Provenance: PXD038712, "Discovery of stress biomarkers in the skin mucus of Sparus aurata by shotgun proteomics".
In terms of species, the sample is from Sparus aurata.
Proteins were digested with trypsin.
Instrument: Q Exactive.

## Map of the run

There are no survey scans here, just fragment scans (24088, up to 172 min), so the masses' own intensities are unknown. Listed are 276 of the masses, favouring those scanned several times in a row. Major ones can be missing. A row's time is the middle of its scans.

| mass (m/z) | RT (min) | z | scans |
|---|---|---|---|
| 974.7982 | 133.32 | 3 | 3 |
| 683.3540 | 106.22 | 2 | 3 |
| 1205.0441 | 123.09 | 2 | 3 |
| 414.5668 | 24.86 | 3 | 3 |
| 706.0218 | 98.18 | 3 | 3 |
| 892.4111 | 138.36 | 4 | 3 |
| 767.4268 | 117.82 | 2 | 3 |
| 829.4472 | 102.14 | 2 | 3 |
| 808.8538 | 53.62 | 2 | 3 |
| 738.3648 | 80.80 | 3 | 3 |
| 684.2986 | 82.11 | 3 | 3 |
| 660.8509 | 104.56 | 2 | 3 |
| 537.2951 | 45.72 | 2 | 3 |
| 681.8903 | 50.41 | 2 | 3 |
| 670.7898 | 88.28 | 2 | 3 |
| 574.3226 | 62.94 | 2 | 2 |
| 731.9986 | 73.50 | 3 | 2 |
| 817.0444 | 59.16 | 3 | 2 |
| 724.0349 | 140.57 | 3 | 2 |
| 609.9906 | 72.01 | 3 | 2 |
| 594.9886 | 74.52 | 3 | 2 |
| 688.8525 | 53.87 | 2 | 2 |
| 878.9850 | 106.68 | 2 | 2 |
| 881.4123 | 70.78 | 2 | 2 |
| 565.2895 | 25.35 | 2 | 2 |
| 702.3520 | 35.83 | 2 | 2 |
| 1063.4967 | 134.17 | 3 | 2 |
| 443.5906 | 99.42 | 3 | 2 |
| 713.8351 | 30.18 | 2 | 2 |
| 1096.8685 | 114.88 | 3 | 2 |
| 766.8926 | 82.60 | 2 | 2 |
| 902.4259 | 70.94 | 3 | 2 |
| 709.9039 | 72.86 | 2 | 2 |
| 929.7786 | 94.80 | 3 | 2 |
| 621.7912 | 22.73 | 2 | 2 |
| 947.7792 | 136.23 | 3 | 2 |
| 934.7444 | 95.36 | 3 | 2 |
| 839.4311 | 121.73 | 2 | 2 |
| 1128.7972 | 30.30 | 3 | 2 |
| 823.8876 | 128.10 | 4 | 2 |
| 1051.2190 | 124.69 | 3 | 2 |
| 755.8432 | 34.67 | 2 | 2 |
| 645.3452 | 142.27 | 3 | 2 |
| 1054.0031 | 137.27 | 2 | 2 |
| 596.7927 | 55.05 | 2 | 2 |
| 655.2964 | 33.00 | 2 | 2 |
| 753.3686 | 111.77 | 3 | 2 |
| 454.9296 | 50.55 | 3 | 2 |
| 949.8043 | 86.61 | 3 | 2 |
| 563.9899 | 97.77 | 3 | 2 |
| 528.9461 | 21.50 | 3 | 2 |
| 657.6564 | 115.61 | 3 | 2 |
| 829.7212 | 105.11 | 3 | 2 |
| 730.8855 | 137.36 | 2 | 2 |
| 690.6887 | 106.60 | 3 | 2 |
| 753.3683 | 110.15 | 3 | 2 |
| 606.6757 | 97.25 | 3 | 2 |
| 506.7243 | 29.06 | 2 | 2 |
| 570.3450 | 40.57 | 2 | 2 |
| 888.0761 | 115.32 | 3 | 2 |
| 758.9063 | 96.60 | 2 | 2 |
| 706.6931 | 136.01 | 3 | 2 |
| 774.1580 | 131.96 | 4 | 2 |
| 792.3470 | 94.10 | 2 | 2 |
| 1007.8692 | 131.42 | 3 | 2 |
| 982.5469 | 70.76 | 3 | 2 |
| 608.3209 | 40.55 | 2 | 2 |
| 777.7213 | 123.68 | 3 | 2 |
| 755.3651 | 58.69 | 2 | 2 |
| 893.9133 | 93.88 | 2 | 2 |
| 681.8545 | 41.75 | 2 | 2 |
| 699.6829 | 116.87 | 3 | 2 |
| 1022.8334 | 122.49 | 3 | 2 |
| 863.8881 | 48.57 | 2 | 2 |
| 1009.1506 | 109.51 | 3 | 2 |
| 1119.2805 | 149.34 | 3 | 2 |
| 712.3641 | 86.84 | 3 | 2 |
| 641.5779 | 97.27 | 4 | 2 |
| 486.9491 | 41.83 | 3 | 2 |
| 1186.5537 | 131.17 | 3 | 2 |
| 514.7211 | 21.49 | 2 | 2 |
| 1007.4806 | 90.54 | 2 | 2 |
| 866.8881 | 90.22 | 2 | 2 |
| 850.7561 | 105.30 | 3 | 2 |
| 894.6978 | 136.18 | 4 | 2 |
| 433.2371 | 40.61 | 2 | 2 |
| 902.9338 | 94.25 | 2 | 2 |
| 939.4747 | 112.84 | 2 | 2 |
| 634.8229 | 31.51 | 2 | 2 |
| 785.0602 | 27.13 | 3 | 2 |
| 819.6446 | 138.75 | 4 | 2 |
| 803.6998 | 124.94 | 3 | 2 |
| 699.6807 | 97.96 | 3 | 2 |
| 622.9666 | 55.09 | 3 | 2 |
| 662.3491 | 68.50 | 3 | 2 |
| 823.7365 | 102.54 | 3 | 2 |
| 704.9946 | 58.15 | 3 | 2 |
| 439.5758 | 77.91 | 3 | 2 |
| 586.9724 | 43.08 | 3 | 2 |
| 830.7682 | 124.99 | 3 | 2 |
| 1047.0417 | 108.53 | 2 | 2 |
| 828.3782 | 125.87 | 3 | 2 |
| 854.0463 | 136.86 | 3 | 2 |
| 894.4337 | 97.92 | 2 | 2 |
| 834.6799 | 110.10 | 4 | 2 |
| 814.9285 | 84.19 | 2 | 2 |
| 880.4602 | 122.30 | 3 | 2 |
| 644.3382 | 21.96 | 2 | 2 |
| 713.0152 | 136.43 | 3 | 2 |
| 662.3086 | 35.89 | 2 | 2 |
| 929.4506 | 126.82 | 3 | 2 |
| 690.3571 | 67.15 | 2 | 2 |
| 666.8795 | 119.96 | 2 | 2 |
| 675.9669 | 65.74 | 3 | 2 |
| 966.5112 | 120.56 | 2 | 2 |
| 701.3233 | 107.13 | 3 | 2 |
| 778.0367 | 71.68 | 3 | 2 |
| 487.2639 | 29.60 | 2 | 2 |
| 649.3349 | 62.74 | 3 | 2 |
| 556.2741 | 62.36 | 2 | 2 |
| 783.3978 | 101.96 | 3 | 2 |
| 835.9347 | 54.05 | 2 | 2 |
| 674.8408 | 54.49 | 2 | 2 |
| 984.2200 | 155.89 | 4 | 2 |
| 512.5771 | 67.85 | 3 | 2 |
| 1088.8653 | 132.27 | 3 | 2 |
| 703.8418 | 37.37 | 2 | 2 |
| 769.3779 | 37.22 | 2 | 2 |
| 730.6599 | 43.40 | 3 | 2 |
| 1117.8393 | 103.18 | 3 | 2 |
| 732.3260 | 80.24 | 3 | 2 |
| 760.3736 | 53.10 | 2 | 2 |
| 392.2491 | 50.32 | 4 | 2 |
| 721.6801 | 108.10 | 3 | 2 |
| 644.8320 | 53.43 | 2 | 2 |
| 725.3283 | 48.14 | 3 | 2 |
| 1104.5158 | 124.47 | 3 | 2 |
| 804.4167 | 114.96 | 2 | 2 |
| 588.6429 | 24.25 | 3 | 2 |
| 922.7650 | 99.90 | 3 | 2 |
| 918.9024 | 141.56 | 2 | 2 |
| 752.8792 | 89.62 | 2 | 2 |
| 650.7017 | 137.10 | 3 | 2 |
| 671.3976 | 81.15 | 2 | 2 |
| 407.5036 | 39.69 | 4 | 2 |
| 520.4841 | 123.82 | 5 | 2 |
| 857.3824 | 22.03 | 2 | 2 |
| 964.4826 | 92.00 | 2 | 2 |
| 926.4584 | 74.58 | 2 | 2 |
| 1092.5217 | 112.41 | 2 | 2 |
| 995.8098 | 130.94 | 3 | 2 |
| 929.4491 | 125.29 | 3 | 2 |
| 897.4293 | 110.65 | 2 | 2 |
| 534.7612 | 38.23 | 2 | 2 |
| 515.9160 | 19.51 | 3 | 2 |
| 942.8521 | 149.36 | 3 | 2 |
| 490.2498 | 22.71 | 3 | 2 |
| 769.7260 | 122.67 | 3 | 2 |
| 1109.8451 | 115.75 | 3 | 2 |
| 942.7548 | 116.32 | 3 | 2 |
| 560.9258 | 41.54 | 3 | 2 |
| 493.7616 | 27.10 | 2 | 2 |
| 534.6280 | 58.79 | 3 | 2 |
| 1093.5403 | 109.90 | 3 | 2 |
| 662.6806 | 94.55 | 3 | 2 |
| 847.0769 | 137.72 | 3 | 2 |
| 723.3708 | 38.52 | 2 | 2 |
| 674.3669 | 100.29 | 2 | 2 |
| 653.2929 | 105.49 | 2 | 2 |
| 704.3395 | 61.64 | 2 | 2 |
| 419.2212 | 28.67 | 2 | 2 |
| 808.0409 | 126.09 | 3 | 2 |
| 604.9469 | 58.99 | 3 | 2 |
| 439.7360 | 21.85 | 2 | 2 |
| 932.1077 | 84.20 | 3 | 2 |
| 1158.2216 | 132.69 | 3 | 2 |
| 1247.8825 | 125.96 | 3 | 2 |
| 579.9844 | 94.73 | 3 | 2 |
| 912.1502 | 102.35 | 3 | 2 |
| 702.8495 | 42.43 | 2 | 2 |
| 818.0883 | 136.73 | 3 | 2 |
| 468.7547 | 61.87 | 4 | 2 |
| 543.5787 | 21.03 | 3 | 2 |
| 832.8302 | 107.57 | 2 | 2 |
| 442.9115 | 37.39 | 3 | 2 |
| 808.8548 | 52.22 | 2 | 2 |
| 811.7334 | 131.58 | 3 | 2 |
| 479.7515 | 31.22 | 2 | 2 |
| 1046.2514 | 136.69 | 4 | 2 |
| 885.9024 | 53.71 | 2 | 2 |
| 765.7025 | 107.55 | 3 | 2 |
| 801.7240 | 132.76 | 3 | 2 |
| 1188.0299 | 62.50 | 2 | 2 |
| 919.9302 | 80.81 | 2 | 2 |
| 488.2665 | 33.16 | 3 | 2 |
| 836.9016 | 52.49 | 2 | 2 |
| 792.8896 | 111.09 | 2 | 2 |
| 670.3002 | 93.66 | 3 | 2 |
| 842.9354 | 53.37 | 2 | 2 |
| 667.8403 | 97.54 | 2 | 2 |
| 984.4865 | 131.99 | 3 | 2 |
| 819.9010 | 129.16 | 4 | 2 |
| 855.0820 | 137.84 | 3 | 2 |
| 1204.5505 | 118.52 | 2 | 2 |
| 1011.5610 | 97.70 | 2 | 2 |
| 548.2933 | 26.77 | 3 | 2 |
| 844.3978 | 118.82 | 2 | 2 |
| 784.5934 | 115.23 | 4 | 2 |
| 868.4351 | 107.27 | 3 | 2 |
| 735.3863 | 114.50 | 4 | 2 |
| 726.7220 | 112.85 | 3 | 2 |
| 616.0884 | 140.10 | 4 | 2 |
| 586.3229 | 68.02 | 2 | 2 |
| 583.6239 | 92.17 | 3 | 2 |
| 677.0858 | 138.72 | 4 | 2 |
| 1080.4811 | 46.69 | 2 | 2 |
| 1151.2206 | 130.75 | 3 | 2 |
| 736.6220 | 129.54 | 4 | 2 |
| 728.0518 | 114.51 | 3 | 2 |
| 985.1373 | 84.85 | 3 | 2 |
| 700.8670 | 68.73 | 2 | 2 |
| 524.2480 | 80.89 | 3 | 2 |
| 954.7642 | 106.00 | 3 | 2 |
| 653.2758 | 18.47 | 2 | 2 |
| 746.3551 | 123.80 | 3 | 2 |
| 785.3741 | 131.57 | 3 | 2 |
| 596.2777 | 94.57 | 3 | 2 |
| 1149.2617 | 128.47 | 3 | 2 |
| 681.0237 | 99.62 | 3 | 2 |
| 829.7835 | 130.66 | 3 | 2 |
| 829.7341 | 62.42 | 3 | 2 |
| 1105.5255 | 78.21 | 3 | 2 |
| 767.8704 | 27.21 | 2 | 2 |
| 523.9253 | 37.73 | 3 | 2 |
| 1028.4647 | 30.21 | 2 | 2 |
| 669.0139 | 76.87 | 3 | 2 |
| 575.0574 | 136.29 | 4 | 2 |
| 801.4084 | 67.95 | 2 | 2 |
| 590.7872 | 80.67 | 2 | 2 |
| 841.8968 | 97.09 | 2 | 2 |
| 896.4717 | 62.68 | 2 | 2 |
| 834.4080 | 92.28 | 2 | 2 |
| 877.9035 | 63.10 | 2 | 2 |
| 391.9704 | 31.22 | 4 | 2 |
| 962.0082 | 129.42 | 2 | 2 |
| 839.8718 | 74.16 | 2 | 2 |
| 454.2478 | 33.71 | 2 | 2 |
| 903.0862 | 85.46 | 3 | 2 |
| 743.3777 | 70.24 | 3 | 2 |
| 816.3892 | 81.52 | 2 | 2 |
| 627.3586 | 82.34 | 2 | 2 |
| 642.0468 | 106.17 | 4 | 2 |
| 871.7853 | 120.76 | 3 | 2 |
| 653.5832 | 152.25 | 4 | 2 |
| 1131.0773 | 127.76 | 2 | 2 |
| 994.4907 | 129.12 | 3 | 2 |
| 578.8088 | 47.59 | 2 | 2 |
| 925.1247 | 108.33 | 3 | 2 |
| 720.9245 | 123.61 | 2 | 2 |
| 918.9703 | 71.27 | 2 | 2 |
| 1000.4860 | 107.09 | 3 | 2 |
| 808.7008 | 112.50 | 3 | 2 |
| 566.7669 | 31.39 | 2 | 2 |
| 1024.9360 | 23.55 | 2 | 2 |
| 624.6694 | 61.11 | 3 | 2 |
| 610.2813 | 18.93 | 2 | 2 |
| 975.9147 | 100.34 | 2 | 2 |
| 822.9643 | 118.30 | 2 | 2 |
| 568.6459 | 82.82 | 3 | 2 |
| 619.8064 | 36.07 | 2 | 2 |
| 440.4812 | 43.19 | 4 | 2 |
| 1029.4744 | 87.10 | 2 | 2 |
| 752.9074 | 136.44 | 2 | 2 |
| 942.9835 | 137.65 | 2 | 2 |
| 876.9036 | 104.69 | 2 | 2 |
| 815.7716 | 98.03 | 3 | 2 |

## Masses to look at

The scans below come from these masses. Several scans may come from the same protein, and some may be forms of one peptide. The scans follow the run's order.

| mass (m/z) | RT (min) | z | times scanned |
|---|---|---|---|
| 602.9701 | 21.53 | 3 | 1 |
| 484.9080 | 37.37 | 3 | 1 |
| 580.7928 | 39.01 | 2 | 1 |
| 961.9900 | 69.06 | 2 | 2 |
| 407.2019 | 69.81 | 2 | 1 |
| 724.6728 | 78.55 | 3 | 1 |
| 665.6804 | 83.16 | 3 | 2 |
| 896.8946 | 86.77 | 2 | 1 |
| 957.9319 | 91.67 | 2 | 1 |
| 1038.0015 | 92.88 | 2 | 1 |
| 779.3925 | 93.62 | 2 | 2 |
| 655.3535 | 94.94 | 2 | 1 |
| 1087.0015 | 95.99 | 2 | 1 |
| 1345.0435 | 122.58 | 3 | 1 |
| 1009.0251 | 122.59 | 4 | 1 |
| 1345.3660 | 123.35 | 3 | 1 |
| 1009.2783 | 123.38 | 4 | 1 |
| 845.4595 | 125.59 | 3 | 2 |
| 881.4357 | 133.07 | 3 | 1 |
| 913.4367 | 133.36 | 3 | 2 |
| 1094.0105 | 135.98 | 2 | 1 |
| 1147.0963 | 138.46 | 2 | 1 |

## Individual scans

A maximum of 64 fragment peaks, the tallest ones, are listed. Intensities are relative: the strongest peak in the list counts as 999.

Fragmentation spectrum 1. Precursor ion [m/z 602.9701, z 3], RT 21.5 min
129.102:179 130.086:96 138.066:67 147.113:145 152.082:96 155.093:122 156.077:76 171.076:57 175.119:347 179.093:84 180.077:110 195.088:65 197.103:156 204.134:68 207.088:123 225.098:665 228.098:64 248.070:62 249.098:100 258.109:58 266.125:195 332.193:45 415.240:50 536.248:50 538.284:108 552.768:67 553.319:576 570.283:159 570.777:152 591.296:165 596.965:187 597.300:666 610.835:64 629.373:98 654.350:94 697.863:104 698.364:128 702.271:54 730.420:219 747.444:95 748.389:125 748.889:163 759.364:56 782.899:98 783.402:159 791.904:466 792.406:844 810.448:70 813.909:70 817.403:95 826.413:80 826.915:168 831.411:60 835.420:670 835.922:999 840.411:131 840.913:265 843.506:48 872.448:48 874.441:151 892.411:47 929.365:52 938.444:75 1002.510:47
Peak identities:
175.12: y1 +R
747.44: y6
553.32: y10++
610.84: y11++ +D
654.35: y12++ +S
697.86: y13++ +S
748.39: y14++ +T
791.90: y15++ +S
835.42: y16++ +S
225.10: b2 +HS
702.27: b7
415.24: y3-NH3
629.37: y5-NH3
730.42: y6-NH3
843.51: y7-NH3
782.90: y15-H2O++
826.41: y16-H2O++
207.09: b2-H2O
929.37: b10-H2O
197.10: a2
596.97: prec-H2O+++
597.30: prec-NH3+++
698.36: y13++ iso1
748.89: y14++ iso1
783.40: y15-H2O++ iso1
792.41: y15++ iso1
835.92: y16++ iso1
Possible sequences:
1. HSSTSSDGSTITTITRR - 99%

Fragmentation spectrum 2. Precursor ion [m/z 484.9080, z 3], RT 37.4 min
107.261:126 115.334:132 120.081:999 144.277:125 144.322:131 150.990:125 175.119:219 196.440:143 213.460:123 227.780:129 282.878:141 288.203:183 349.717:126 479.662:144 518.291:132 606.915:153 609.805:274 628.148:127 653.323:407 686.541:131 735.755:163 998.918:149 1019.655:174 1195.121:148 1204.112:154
Peak identities:
175.12: y1 +R
288.20: y2 +L
518.29: y4 +TE
609.81: y11++
653.32: y12++ +S
120.08: Imm-F
Possible sequences:
1. FSGGSRDIDTELR - 90%

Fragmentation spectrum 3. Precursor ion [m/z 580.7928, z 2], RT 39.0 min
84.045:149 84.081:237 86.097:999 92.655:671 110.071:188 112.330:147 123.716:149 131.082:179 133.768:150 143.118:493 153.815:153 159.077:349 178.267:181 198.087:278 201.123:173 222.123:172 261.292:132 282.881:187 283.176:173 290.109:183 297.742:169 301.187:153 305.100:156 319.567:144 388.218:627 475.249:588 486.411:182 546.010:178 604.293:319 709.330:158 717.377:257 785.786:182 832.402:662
Peak identities:
388.22: y4
475.25: y5 +S
604.29: y6 +E
717.38: y7 +I
832.40: y8 +D
159.08: b2 +GT
198.09: b3-H2O
131.08: a2
84.05: Imm-E-H2O
84.08: Imm-K-NH3
86.10: Imm-L/I
Possible sequences:
1. GTGIDIESPSGK - 99%

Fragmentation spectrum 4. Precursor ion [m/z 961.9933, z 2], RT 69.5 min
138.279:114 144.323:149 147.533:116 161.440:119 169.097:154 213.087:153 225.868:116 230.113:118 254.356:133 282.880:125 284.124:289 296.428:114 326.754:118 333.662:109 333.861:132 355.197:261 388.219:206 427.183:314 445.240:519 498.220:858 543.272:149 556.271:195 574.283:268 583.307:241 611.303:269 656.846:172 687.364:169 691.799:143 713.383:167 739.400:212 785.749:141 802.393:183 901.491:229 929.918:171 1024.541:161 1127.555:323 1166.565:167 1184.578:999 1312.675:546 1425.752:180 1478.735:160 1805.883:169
Peak identities:
388.22: y4
445.24: y5 +G
574.28: y6 +E
687.36: y7 +I
802.39: y8 +D
1127.56: y11 +PEV
1184.58: y12 +G
1312.68: y13 +K
656.85: y13++
1425.75: y14 +I
713.38: y14++
169.10: b2 +AP
284.12: b3 +D
498.22: b5 +VD
611.30: b6 +I
739.40: b7 +K
1478.74: b14
556.27: y6-H2O
1166.57: y12-H2O
583.31: a6
213.09: internal PD
427.18: internal PDVD
Possible sequences:
1. APDVDIKGPEVDIEGPSGK - 99%

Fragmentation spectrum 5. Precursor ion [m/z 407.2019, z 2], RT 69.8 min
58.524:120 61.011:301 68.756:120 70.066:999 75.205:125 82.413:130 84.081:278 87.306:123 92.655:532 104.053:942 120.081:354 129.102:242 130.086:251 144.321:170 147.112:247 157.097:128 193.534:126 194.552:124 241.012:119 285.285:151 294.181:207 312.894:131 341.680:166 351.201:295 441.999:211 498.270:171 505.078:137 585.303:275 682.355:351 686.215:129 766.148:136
Peak identities:
147.11: y1 +K
294.18: y2 +F
351.20: y3 +G
498.27: y4 +F
585.30: y5 +S
682.36: y6 +P
341.68: y6++
129.10: y1-H2O
130.09: y1-NH3
70.07: Imm-P
84.08: Imm-K-NH3
104.05: Imm-M
120.08: Imm-F
Possible sequences:
1. MPSFGFK - 99%

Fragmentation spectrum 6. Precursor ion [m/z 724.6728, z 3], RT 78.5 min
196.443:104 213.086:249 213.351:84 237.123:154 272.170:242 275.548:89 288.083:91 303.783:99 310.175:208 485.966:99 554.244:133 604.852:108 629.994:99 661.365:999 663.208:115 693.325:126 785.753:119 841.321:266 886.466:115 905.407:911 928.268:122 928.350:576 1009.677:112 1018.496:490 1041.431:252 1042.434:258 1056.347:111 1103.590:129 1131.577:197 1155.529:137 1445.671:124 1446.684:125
Peak identities:
310.18: y2 +YK
554.24: y4 +ED
841.32: y7 +GDD
928.35: y8 +S
1041.43: y9 +L
693.33: b7
905.41: b9 +PD
1018.50: b10 +I
1131.58: b11 +I
213.09: internal PD
288.08: internal GDD
1042.43: y9 iso1
Possible sequences:
1. TRFGGSSPDIILSGDDEDYK - 90%

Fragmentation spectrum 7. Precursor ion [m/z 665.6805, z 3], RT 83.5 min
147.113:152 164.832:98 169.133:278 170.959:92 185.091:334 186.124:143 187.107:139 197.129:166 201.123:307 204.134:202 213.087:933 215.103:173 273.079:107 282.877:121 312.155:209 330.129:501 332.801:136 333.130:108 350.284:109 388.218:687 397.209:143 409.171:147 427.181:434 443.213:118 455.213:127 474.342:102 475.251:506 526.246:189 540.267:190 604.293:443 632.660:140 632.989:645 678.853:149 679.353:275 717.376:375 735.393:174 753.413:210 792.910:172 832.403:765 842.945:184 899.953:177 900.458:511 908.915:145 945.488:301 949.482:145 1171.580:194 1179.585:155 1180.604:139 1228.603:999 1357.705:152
Peak identities:
147.11: y1 +K
204.13: y2 +G
388.22: y4 +PS
475.25: y5 +S
604.29: y6 +E
717.38: y7 +I
832.40: y8 +D
945.49: y9 +I
1171.58: y11 +PE
1228.60: y12 +G
678.85: y13++ +K
735.39: y14++ +I
792.91: y15++ +D
899.95: y17++ +DV
632.66: y18+++ +P
197.13: b2 +VP
312.16: b3 +D
526.25: b5 +VD
186.12: y2-H2O
187.11: y2-NH3
169.13: a2
185.09: internal SP
213.09: internal PD
215.10: internal DV
330.13: internal DVD
397.21: internal GPEI
427.18: internal PDVD
443.21: internal DVDI
455.21: internal PEID
540.27: internal PDVDI
Possible sequences:
1. VPDVDIKGPEIDIESPSGK - 99%

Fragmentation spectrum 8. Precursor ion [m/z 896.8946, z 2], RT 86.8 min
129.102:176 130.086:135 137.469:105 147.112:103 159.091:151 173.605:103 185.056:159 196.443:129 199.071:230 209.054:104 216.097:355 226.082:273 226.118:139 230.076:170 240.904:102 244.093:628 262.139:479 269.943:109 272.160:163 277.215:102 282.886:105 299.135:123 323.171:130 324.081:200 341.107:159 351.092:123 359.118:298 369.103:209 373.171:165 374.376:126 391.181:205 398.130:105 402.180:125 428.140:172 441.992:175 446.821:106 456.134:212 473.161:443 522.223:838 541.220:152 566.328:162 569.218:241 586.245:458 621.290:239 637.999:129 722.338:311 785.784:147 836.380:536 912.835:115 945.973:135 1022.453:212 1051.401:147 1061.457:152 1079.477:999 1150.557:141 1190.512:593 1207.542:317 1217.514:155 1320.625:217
Peak identities:
147.11: y1 +K
262.14: y2 +D
391.18: y3 +E
522.22: y4 +M
621.29: y5 +V
722.34: y6 +T
836.38: y7 +N
1022.45: y8 +W
1079.48: y9 +G
1207.54: y10 +Q
1320.63: y11 +L
244.09: b2 +NE
359.12: b3 +D
473.16: b4 +N
586.25: b5 +L
129.10: y1-H2O
130.09: y1-NH3
373.17: y3-H2O
1190.51: y10-NH3
226.08: b2-H2O
341.11: b3-H2O
456.13: b4-NH3
569.22: b5-NH3
216.10: a2
230.08: internal DN
159.09: Imm-W
Possible sequences:
1. NEDNLQGWNTVMEDK - 99%

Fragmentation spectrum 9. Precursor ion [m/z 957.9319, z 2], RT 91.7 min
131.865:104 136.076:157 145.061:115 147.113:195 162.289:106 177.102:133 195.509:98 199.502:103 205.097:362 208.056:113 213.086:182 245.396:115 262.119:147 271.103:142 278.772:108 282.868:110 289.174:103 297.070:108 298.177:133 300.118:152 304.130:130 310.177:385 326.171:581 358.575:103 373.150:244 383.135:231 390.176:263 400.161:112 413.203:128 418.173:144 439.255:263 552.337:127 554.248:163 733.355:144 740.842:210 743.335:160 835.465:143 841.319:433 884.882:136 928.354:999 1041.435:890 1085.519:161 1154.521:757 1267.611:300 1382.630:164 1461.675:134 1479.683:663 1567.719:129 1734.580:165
Compared with scan 6, this peptide measures about 257.15 Da lighter. The peaks in common include scan 6's y2, y4, y7, y8 and y9.
Peak identities:
147.11: y1 +K
310.18: y2 +Y
554.25: y4 +ED
841.32: y7 +GDD
928.35: y8 +S
1041.44: y9 +L
1154.52: y10 +I
1267.61: y11 +I
1382.63: y12 +D
1479.68: y13 +P
205.10: b2 +FG
262.12: b3 +G
1461.68: y13-H2O
418.17: b5-H2O
743.34: b8-H2O
177.10: a2
145.06: internal GS
213.09: internal PD
300.12: internal SPD
326.17: internal PDI
413.20: internal SPDI
439.26: internal PDII
552.34: internal PDIIL
136.08: Imm-Y
Possible sequences:
1. FGGSSPDIILSGDDEDYK - 99%

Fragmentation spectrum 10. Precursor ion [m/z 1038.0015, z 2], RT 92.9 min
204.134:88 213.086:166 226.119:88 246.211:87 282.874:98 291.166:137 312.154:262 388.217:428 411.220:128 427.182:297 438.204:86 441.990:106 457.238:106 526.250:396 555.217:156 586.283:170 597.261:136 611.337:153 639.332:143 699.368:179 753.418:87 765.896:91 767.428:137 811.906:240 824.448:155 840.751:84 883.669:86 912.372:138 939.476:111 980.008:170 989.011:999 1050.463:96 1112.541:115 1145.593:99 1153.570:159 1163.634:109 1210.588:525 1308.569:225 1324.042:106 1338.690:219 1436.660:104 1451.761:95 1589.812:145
Against scan 7, the neutral mass is about 79.97 Da heavier. Shared peaks include that scan's b3, b5, y2 and y4. Moved by the same mass: that scan's y5 to 555.22, y8 to 912.37, y12 to 1308.57.
Peak identities:
204.13: y2 +GK
291.17: y3 +S
388.22: y4 +P
555.22: y5 +S[Phospho]
912.37: y8 +DIE
1308.57: y12
1436.66: y13 +K
312.15: b3 +VPD
411.22: b4 +V
526.25: b5 +D
639.33: b6 +I
767.43: b7 +K
824.45: b8 +G
1163.63: b11 +PEI
457.24: y5-H3PO4
586.28: y6-H3PO4
699.37: y7-H3PO4
1153.57: y11-H3PO4
1210.59: y12-H3PO4
1338.69: y13-H3PO4
1451.76: y14-H3PO4
939.48: y18-H3PO4++
1589.81: b15-H3PO4
611.34: a6
989.01: prec-H3PO4++
213.09: internal PD
427.18: internal PDVD
Possible sequences:
1. VPDVDIKGPEIDIES[Phospho]PSGK - 99%

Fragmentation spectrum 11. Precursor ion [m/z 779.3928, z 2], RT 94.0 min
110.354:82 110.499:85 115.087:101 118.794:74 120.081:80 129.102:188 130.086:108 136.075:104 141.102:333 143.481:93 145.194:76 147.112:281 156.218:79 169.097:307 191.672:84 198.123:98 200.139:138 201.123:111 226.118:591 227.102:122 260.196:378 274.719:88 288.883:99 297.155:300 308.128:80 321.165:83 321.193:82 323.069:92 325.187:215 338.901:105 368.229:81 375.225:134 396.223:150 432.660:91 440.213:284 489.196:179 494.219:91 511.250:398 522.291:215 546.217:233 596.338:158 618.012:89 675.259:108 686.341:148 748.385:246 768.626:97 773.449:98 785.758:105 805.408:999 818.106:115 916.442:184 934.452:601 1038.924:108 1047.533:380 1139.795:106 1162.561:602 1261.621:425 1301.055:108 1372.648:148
Peak identities:
147.11: y1 +K
260.20: y2 +I
375.23: y3 +D
522.29: y4 +F
748.39: y6 +PE
805.41: y7 +G
934.45: y8 +E
1047.53: y9 +I
1162.56: y10 +D
1261.62: y11 +V
169.10: b2 +AP
297.16: b3 +Q
396.22: b4 +V
511.25: b5 +D
129.10: y1-H2O
130.09: y1-NH3
916.44: y8-H2O
1372.65: y12-NH3
686.34: y12-H2O++
494.22: b5-NH3
141.10: a2
368.23: a4
198.12: internal PQ-CO
226.12: internal PQ
227.10: internal PE
325.19: internal PQV
440.21: internal PQVD
489.20: internal PEFD
120.08: Imm-F
Possible sequences:
1. APQVDIEGPEFDIK - 99%

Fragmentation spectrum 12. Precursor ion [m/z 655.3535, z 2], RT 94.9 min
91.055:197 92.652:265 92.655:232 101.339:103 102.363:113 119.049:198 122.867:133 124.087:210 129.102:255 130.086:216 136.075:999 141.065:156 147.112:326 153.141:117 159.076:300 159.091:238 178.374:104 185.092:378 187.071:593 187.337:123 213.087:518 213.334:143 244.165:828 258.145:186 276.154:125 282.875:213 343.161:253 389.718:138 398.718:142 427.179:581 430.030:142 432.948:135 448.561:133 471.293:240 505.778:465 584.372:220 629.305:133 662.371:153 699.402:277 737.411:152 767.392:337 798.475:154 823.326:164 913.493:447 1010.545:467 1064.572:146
Peak identities:
147.11: y1 +K
244.17: y2 +P
471.29: y4 +NL
584.37: y5 +I
699.40: y6 +D
798.48: y7 +V
913.49: y8 +D
1010.55: y9 +P
505.78: y9++
187.07: b2 +GE
129.10: y1-H2O
130.09: y1-NH3
159.08: a2
343.16: internal DIN
427.18: internal PDVD
Possible sequences:
1. GEIPDVDINLPK - 99%

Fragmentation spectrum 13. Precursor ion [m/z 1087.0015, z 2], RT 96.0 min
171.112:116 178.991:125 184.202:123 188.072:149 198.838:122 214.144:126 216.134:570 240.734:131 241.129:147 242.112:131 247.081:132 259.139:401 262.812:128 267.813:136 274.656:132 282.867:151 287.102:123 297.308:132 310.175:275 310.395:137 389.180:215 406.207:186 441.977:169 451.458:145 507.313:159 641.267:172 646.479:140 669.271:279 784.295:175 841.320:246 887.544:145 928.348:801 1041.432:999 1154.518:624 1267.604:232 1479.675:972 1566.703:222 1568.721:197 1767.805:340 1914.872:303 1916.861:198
Peak identities:
310.18: y2 +YK
669.27: y5 +DED
784.30: y6 +D
841.32: y7 +G
928.35: y8 +S
1041.43: y9 +L
1154.52: y10 +I
1267.60: y11 +I
1479.68: y13 +PD
1566.70: y14 +S
1767.81: y17 +GGS
1914.87: y18 +F
241.13: b2-NH3
Possible sequences:
1. TRFGGSSPDIILSGDDEDYK picked at isotope +1 - 90%

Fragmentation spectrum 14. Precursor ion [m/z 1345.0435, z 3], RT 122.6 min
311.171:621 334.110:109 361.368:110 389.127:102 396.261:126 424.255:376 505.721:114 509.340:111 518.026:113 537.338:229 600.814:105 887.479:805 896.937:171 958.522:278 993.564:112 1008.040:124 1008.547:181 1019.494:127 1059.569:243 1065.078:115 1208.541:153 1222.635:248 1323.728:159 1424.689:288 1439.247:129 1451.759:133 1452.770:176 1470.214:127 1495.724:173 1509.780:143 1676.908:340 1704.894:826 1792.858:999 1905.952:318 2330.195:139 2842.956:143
Peak identities:
887.48: y8
958.52: y9 +A
1059.57: y10 +T
1222.64: y11 +Y
1424.69: y13 +SD
1495.72: y14 +A
1792.86: y17 +PEA
896.94: y17++
1905.95: y18 +L
1008.55: b10
1451.76: b14
1704.89: b17 +GPV
1008.04: b20++ +PNV
1676.91: a17
311.17: internal PNV
424.26: internal PNVI
537.34: internal PNVIL
1452.77: b14 iso1
Possible sequences:
1. GTAIQIRGPNVNTEGPVPNVILPEAASDYTAPEINSSIK - 90%

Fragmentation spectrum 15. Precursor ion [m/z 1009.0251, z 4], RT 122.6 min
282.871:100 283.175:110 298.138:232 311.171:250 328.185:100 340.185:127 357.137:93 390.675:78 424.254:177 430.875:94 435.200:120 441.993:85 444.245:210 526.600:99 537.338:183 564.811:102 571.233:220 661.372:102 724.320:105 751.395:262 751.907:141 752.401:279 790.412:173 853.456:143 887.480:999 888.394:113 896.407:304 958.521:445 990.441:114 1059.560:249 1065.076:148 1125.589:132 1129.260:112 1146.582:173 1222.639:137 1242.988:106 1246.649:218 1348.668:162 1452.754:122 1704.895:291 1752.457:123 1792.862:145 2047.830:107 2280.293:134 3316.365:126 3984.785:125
The same neutral mass as scan 14, in a different charge state and at about the same time. The peaks in common include scan 14's b17, y8, y9, y10, y11 and y17.
Peak identities:
887.48: y8
444.25: y8++
958.52: y9 +A
1059.56: y10 +T
1222.64: y11 +Y
1792.86: y17
1704.90: b17
298.14: internal PEA
311.17: internal PNV
340.19: internal LPE
424.25: internal PNVI
537.34: internal PNVIL
571.23: internal PEAASD
Possible sequences:
1. GTAIQIRGPNVNTEGPVPNVILPEAASDYTAPEINSSIK - 60%

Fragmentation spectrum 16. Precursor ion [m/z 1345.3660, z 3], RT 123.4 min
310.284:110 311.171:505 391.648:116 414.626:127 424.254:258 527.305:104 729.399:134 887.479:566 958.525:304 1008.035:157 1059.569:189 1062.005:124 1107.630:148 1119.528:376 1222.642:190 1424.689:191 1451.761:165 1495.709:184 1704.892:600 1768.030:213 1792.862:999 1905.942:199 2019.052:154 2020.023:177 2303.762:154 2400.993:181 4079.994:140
Peak identities:
887.48: y8
958.53: y9 +A
1059.57: y10 +T
1222.64: y11 +Y
1424.69: y13 +SD
1495.71: y14 +A
1792.86: y17 +PEA
1905.94: y18 +L
2019.05: y19 +I
1107.63: b11
1451.76: b14 +NTE
1704.89: b17 +GPV
1008.04: b20++ +PNV
311.17: internal PNV
424.25: internal PNVI
Possible sequences:
1. GTAIQIRGPNVNTEGPVPNVILPEAASDYTAPEINSSIK picked at isotope +1 - 90%

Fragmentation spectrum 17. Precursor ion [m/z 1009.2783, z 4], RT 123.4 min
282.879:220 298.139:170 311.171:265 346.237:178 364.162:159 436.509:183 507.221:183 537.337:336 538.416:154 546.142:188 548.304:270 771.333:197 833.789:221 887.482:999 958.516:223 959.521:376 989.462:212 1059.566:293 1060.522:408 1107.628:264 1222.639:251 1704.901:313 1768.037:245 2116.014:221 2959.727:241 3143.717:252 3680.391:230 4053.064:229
Peak identities:
548.30: y5
887.48: y8 +PEI
958.52: y9 +A
1059.57: y10 +T
1222.64: y11 +Y
1107.63: b11
1704.90: b17
298.14: internal PEA
311.17: internal PNV
537.34: internal PNVIL
959.52: y9 iso1
Possible sequences:
1. GTAIQIRGPNVNTEGPVPNVILPEAASDYTAPEINSSIK picked at isotope +1 - 55%

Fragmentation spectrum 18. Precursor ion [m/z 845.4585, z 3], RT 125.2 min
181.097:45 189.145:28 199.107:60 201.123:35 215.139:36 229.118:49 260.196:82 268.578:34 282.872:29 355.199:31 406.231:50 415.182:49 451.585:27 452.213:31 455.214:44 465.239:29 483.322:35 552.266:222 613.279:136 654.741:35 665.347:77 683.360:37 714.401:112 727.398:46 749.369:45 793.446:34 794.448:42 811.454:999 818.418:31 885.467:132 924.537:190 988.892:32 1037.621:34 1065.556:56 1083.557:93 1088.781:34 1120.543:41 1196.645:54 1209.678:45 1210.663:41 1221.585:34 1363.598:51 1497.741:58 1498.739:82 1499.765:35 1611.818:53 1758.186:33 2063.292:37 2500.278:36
Peak identities:
260.20: y2 +IK
714.40: y6
811.45: y7 +P
406.23: y7++
924.54: y8 +I
1037.62: y9 +I
1209.68: y11 +GD
727.40: b7
885.47: b9 +SA
1083.56: b11 +PT
1196.65: b12 +I
1497.74: b15 +EGD
749.37: b15++
793.45: y7-H2O
199.11: b4-NH3++
355.20: b7-H2O++
1065.56: b11-H2O
201.12: internal DI-CO
215.14: internal TI
229.12: internal DI
415.18: internal IEGD
455.21: internal PELD
552.27: internal PPELD
613.28: internal PTIEGD
665.35: internal PPELDI
1498.74: b15 iso1
Possible sequences:
1. LKGDVDVSAPTIEGDIIPPELDIK - 90%

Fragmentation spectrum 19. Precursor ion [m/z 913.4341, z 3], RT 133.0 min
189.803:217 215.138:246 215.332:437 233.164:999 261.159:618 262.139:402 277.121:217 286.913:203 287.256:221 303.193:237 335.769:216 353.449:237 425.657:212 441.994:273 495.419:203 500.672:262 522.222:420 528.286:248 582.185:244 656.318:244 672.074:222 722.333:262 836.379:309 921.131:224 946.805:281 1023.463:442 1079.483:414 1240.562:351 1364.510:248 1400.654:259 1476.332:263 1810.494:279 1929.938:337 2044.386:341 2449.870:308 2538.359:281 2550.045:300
Relative to scan 8, the neutral mass is about 945.51 Da heavier. Shared peaks include that scan's y2, y4, y6, y7 and y9.
Peak identities:
262.14: y2 +DK
522.22: y4 +ME
722.33: y6 +TV
836.38: y7 +N
1079.48: y9 +GW
1023.46: y17++
261.16: b2 +FL
528.29: b5-H2O
1400.65: b12-H2O
233.16: a2
Possible sequences:
1. FLIDGFPRNEDNLQGWNTVMEDK - 90%

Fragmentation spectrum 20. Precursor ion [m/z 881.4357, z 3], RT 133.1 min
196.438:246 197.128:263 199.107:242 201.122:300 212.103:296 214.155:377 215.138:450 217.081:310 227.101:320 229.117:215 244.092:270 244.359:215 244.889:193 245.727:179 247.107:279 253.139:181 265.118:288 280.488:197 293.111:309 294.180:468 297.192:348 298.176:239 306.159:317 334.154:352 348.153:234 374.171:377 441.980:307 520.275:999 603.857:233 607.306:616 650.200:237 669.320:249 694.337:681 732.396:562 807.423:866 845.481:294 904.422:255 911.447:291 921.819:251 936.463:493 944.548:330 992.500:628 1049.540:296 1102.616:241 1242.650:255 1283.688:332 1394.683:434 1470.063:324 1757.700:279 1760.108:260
Peak identities:
294.18: y2 +FK
520.28: y4 +PE
607.31: y5 +S
694.34: y6 +S
807.42: y7 +L
936.46: y8 +E
1049.54: y9 +L
215.14: b2 +IT
197.13: b2-H2O
298.18: b3-H2O
212.10: internal PGG
374.17: internal PEF
Possible sequences:
1. ITTYTVDMPGGISEQLELSSPEFK - 90%

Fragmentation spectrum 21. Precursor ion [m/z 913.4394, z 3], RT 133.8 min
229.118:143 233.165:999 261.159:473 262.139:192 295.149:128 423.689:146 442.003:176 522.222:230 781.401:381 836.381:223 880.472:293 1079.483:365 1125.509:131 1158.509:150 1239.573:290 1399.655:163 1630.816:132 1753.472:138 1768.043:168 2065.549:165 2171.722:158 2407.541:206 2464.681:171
Same precursor as scan 19. Shared peaks include scan 19's b2, y2, y4, y7 and y9.
Peak identities:
262.14: y2 +DK
522.22: y4 +ME
836.38: y7 +NTV
1079.48: y9 +GW
1125.51: y19++
1239.57: y21++ +ID
261.16: b2 +FL
233.17: a2
229.12: internal ID
Possible sequences:
1. FLIDGFPRNEDNLQGWNTVMEDK - 90%

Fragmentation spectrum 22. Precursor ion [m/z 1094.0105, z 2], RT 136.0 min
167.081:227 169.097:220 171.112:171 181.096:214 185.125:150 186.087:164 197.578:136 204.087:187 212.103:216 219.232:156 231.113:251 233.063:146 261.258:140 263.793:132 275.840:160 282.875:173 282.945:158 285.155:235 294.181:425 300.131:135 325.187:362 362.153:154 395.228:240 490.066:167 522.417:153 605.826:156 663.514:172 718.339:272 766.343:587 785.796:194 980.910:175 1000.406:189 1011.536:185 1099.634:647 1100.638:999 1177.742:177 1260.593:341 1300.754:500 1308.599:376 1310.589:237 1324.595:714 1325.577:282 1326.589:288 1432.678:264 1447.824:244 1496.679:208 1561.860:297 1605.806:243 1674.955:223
Peak identities:
294.18: y2 +FK
766.34: y6
1000.41: y8 +SM[Oxidation]
1324.60: y11 +PNI
1496.68: y13 +TA
1260.59: y11-CH4SO
1432.68: y13-CH4SO
231.11: b2-H2O
362.15: b3-H2O
Possible sequences:
1. FTMPTITAPNISM[Oxidation]PEMDFK - 90%

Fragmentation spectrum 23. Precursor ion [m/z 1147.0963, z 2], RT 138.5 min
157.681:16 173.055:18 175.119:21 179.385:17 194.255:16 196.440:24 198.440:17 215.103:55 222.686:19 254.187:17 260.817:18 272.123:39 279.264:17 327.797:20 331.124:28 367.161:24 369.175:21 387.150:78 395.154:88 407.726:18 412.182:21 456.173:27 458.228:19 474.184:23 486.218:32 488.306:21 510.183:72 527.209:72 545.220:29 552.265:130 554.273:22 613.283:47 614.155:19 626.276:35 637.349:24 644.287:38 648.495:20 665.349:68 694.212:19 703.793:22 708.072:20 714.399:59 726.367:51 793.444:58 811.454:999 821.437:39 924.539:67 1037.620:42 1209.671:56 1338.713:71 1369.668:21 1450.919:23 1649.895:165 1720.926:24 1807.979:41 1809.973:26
Compared with scan 18, the neutral mass is about 241.18 Da lighter. Recurring here: scan 18's y6, y7, y8, y9 and y11. Shifted by that mass: scan 18's b7 to 486.22 (b5 here), b9 to 644.29 (b7 here).
Peak identities:
488.31: y4
714.40: y6 +PE
811.45: y7 +P
924.54: y8 +I
1037.62: y9 +I
1209.67: y11 +GD
1338.71: y12 +E
1649.90: y15 +PTI
1720.93: y16 +A
1807.98: y17 +S
173.06: b2 +GD
272.12: b3 +V
387.15: b4 +D
486.22: b5 +V
644.29: b7 +SA
793.44: y7-H2O
626.28: b7-H2O
215.10: internal DV
552.27: internal PPELD
613.28: internal PTIEGD
665.35: internal PPELDI
Possible sequences:
1. GDVDVSAPTIEGDIIPPELDIK - 99%

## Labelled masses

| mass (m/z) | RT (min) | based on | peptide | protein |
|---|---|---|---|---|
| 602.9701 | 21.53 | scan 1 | HSSTSSDGSTITTITRR | AHNAK |
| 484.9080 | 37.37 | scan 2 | FSGGSRDIDTELR | AHNAK |
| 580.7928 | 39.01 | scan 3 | GTGIDIESPSGK | AHNAK |
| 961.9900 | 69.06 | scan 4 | APDVDIKGPEVDIEGPSGK | AHNAK |
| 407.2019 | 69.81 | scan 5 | MPSFGFK | AHNAK |
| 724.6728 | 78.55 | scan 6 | TRFGGSSPDIILSGDDEDYK | AHNAK |
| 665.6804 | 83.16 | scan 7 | VPDVDIKGPEIDIESPSGK | AHNAK |
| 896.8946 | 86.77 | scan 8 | NEDNLQGWNTVMEDK | CMPK1 |
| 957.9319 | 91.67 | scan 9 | FGGSSPDIILSGDDEDYK | AHNAK |
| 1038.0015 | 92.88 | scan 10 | VPDVDIKGPEIDIES[Phospho]PSGK | AHNAK |
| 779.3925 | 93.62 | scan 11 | APQVDIEGPEFDIK | AHNAK |
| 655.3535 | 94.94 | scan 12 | GEIPDVDINLPK | AHNAK |
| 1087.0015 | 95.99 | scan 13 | TRFGGSSPDIILSGDDEDYK picked at isotope +1 | AHNAK |
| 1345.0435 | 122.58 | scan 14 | GTAIQIRGPNVNTEGPVPNVILPEAASDYTAPEINSSIK | AHNAK |
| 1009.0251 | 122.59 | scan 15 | GTAIQIRGPNVNTEGPVPNVILPEAASDYTAPEINSSIK (uncertain) | AHNAK, if the peptide is right |
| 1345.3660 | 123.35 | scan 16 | GTAIQIRGPNVNTEGPVPNVILPEAASDYTAPEINSSIK picked at isotope +1 | AHNAK |
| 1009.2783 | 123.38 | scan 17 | GTAIQIRGPNVNTEGPVPNVILPEAASDYTAPEINSSIK picked at isotope +1 (uncertain) | AHNAK, if the peptide is right |
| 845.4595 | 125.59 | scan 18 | LKGDVDVSAPTIEGDIIPPELDIK | AHNAK |
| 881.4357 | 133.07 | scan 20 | ITTYTVDMPGGISEQLELSSPEFK | AHNAK |
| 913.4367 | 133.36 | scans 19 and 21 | FLIDGFPRNEDNLQGWNTVMEDK | CMPK1 |
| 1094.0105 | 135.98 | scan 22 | FTMPTITAPNISM[Oxidation]PEMDFK | AHNAK |
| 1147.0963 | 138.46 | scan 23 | GDVDVSAPTIEGDIIPPELDIK | AHNAK |

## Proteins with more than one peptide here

- Scans 1, 2, 3, 4, 5, 6, 7, 9, 10, 11, 12, 13, 14, 16, 18, 20, 22 and 23: 15 peptides of AHNAK nucleoprotein (AHNAK, A0A671VWS5). These scans cover residues 49-68, 95-135, 317-329, 447-485, 839-862, 1039-1057, 1300-1318, 2105-2111, 2252-2270, 2378-2389, 2995-3006 and 3543-3556 of its 6582 residues. Scans 15 and 17 may belong here too.
- Scans 8, 19 and 21: 2 peptides of UMP-CMP kinase (CMPK1, A0A671WXY1). These scans cover residues 112-134 of its 219 residues.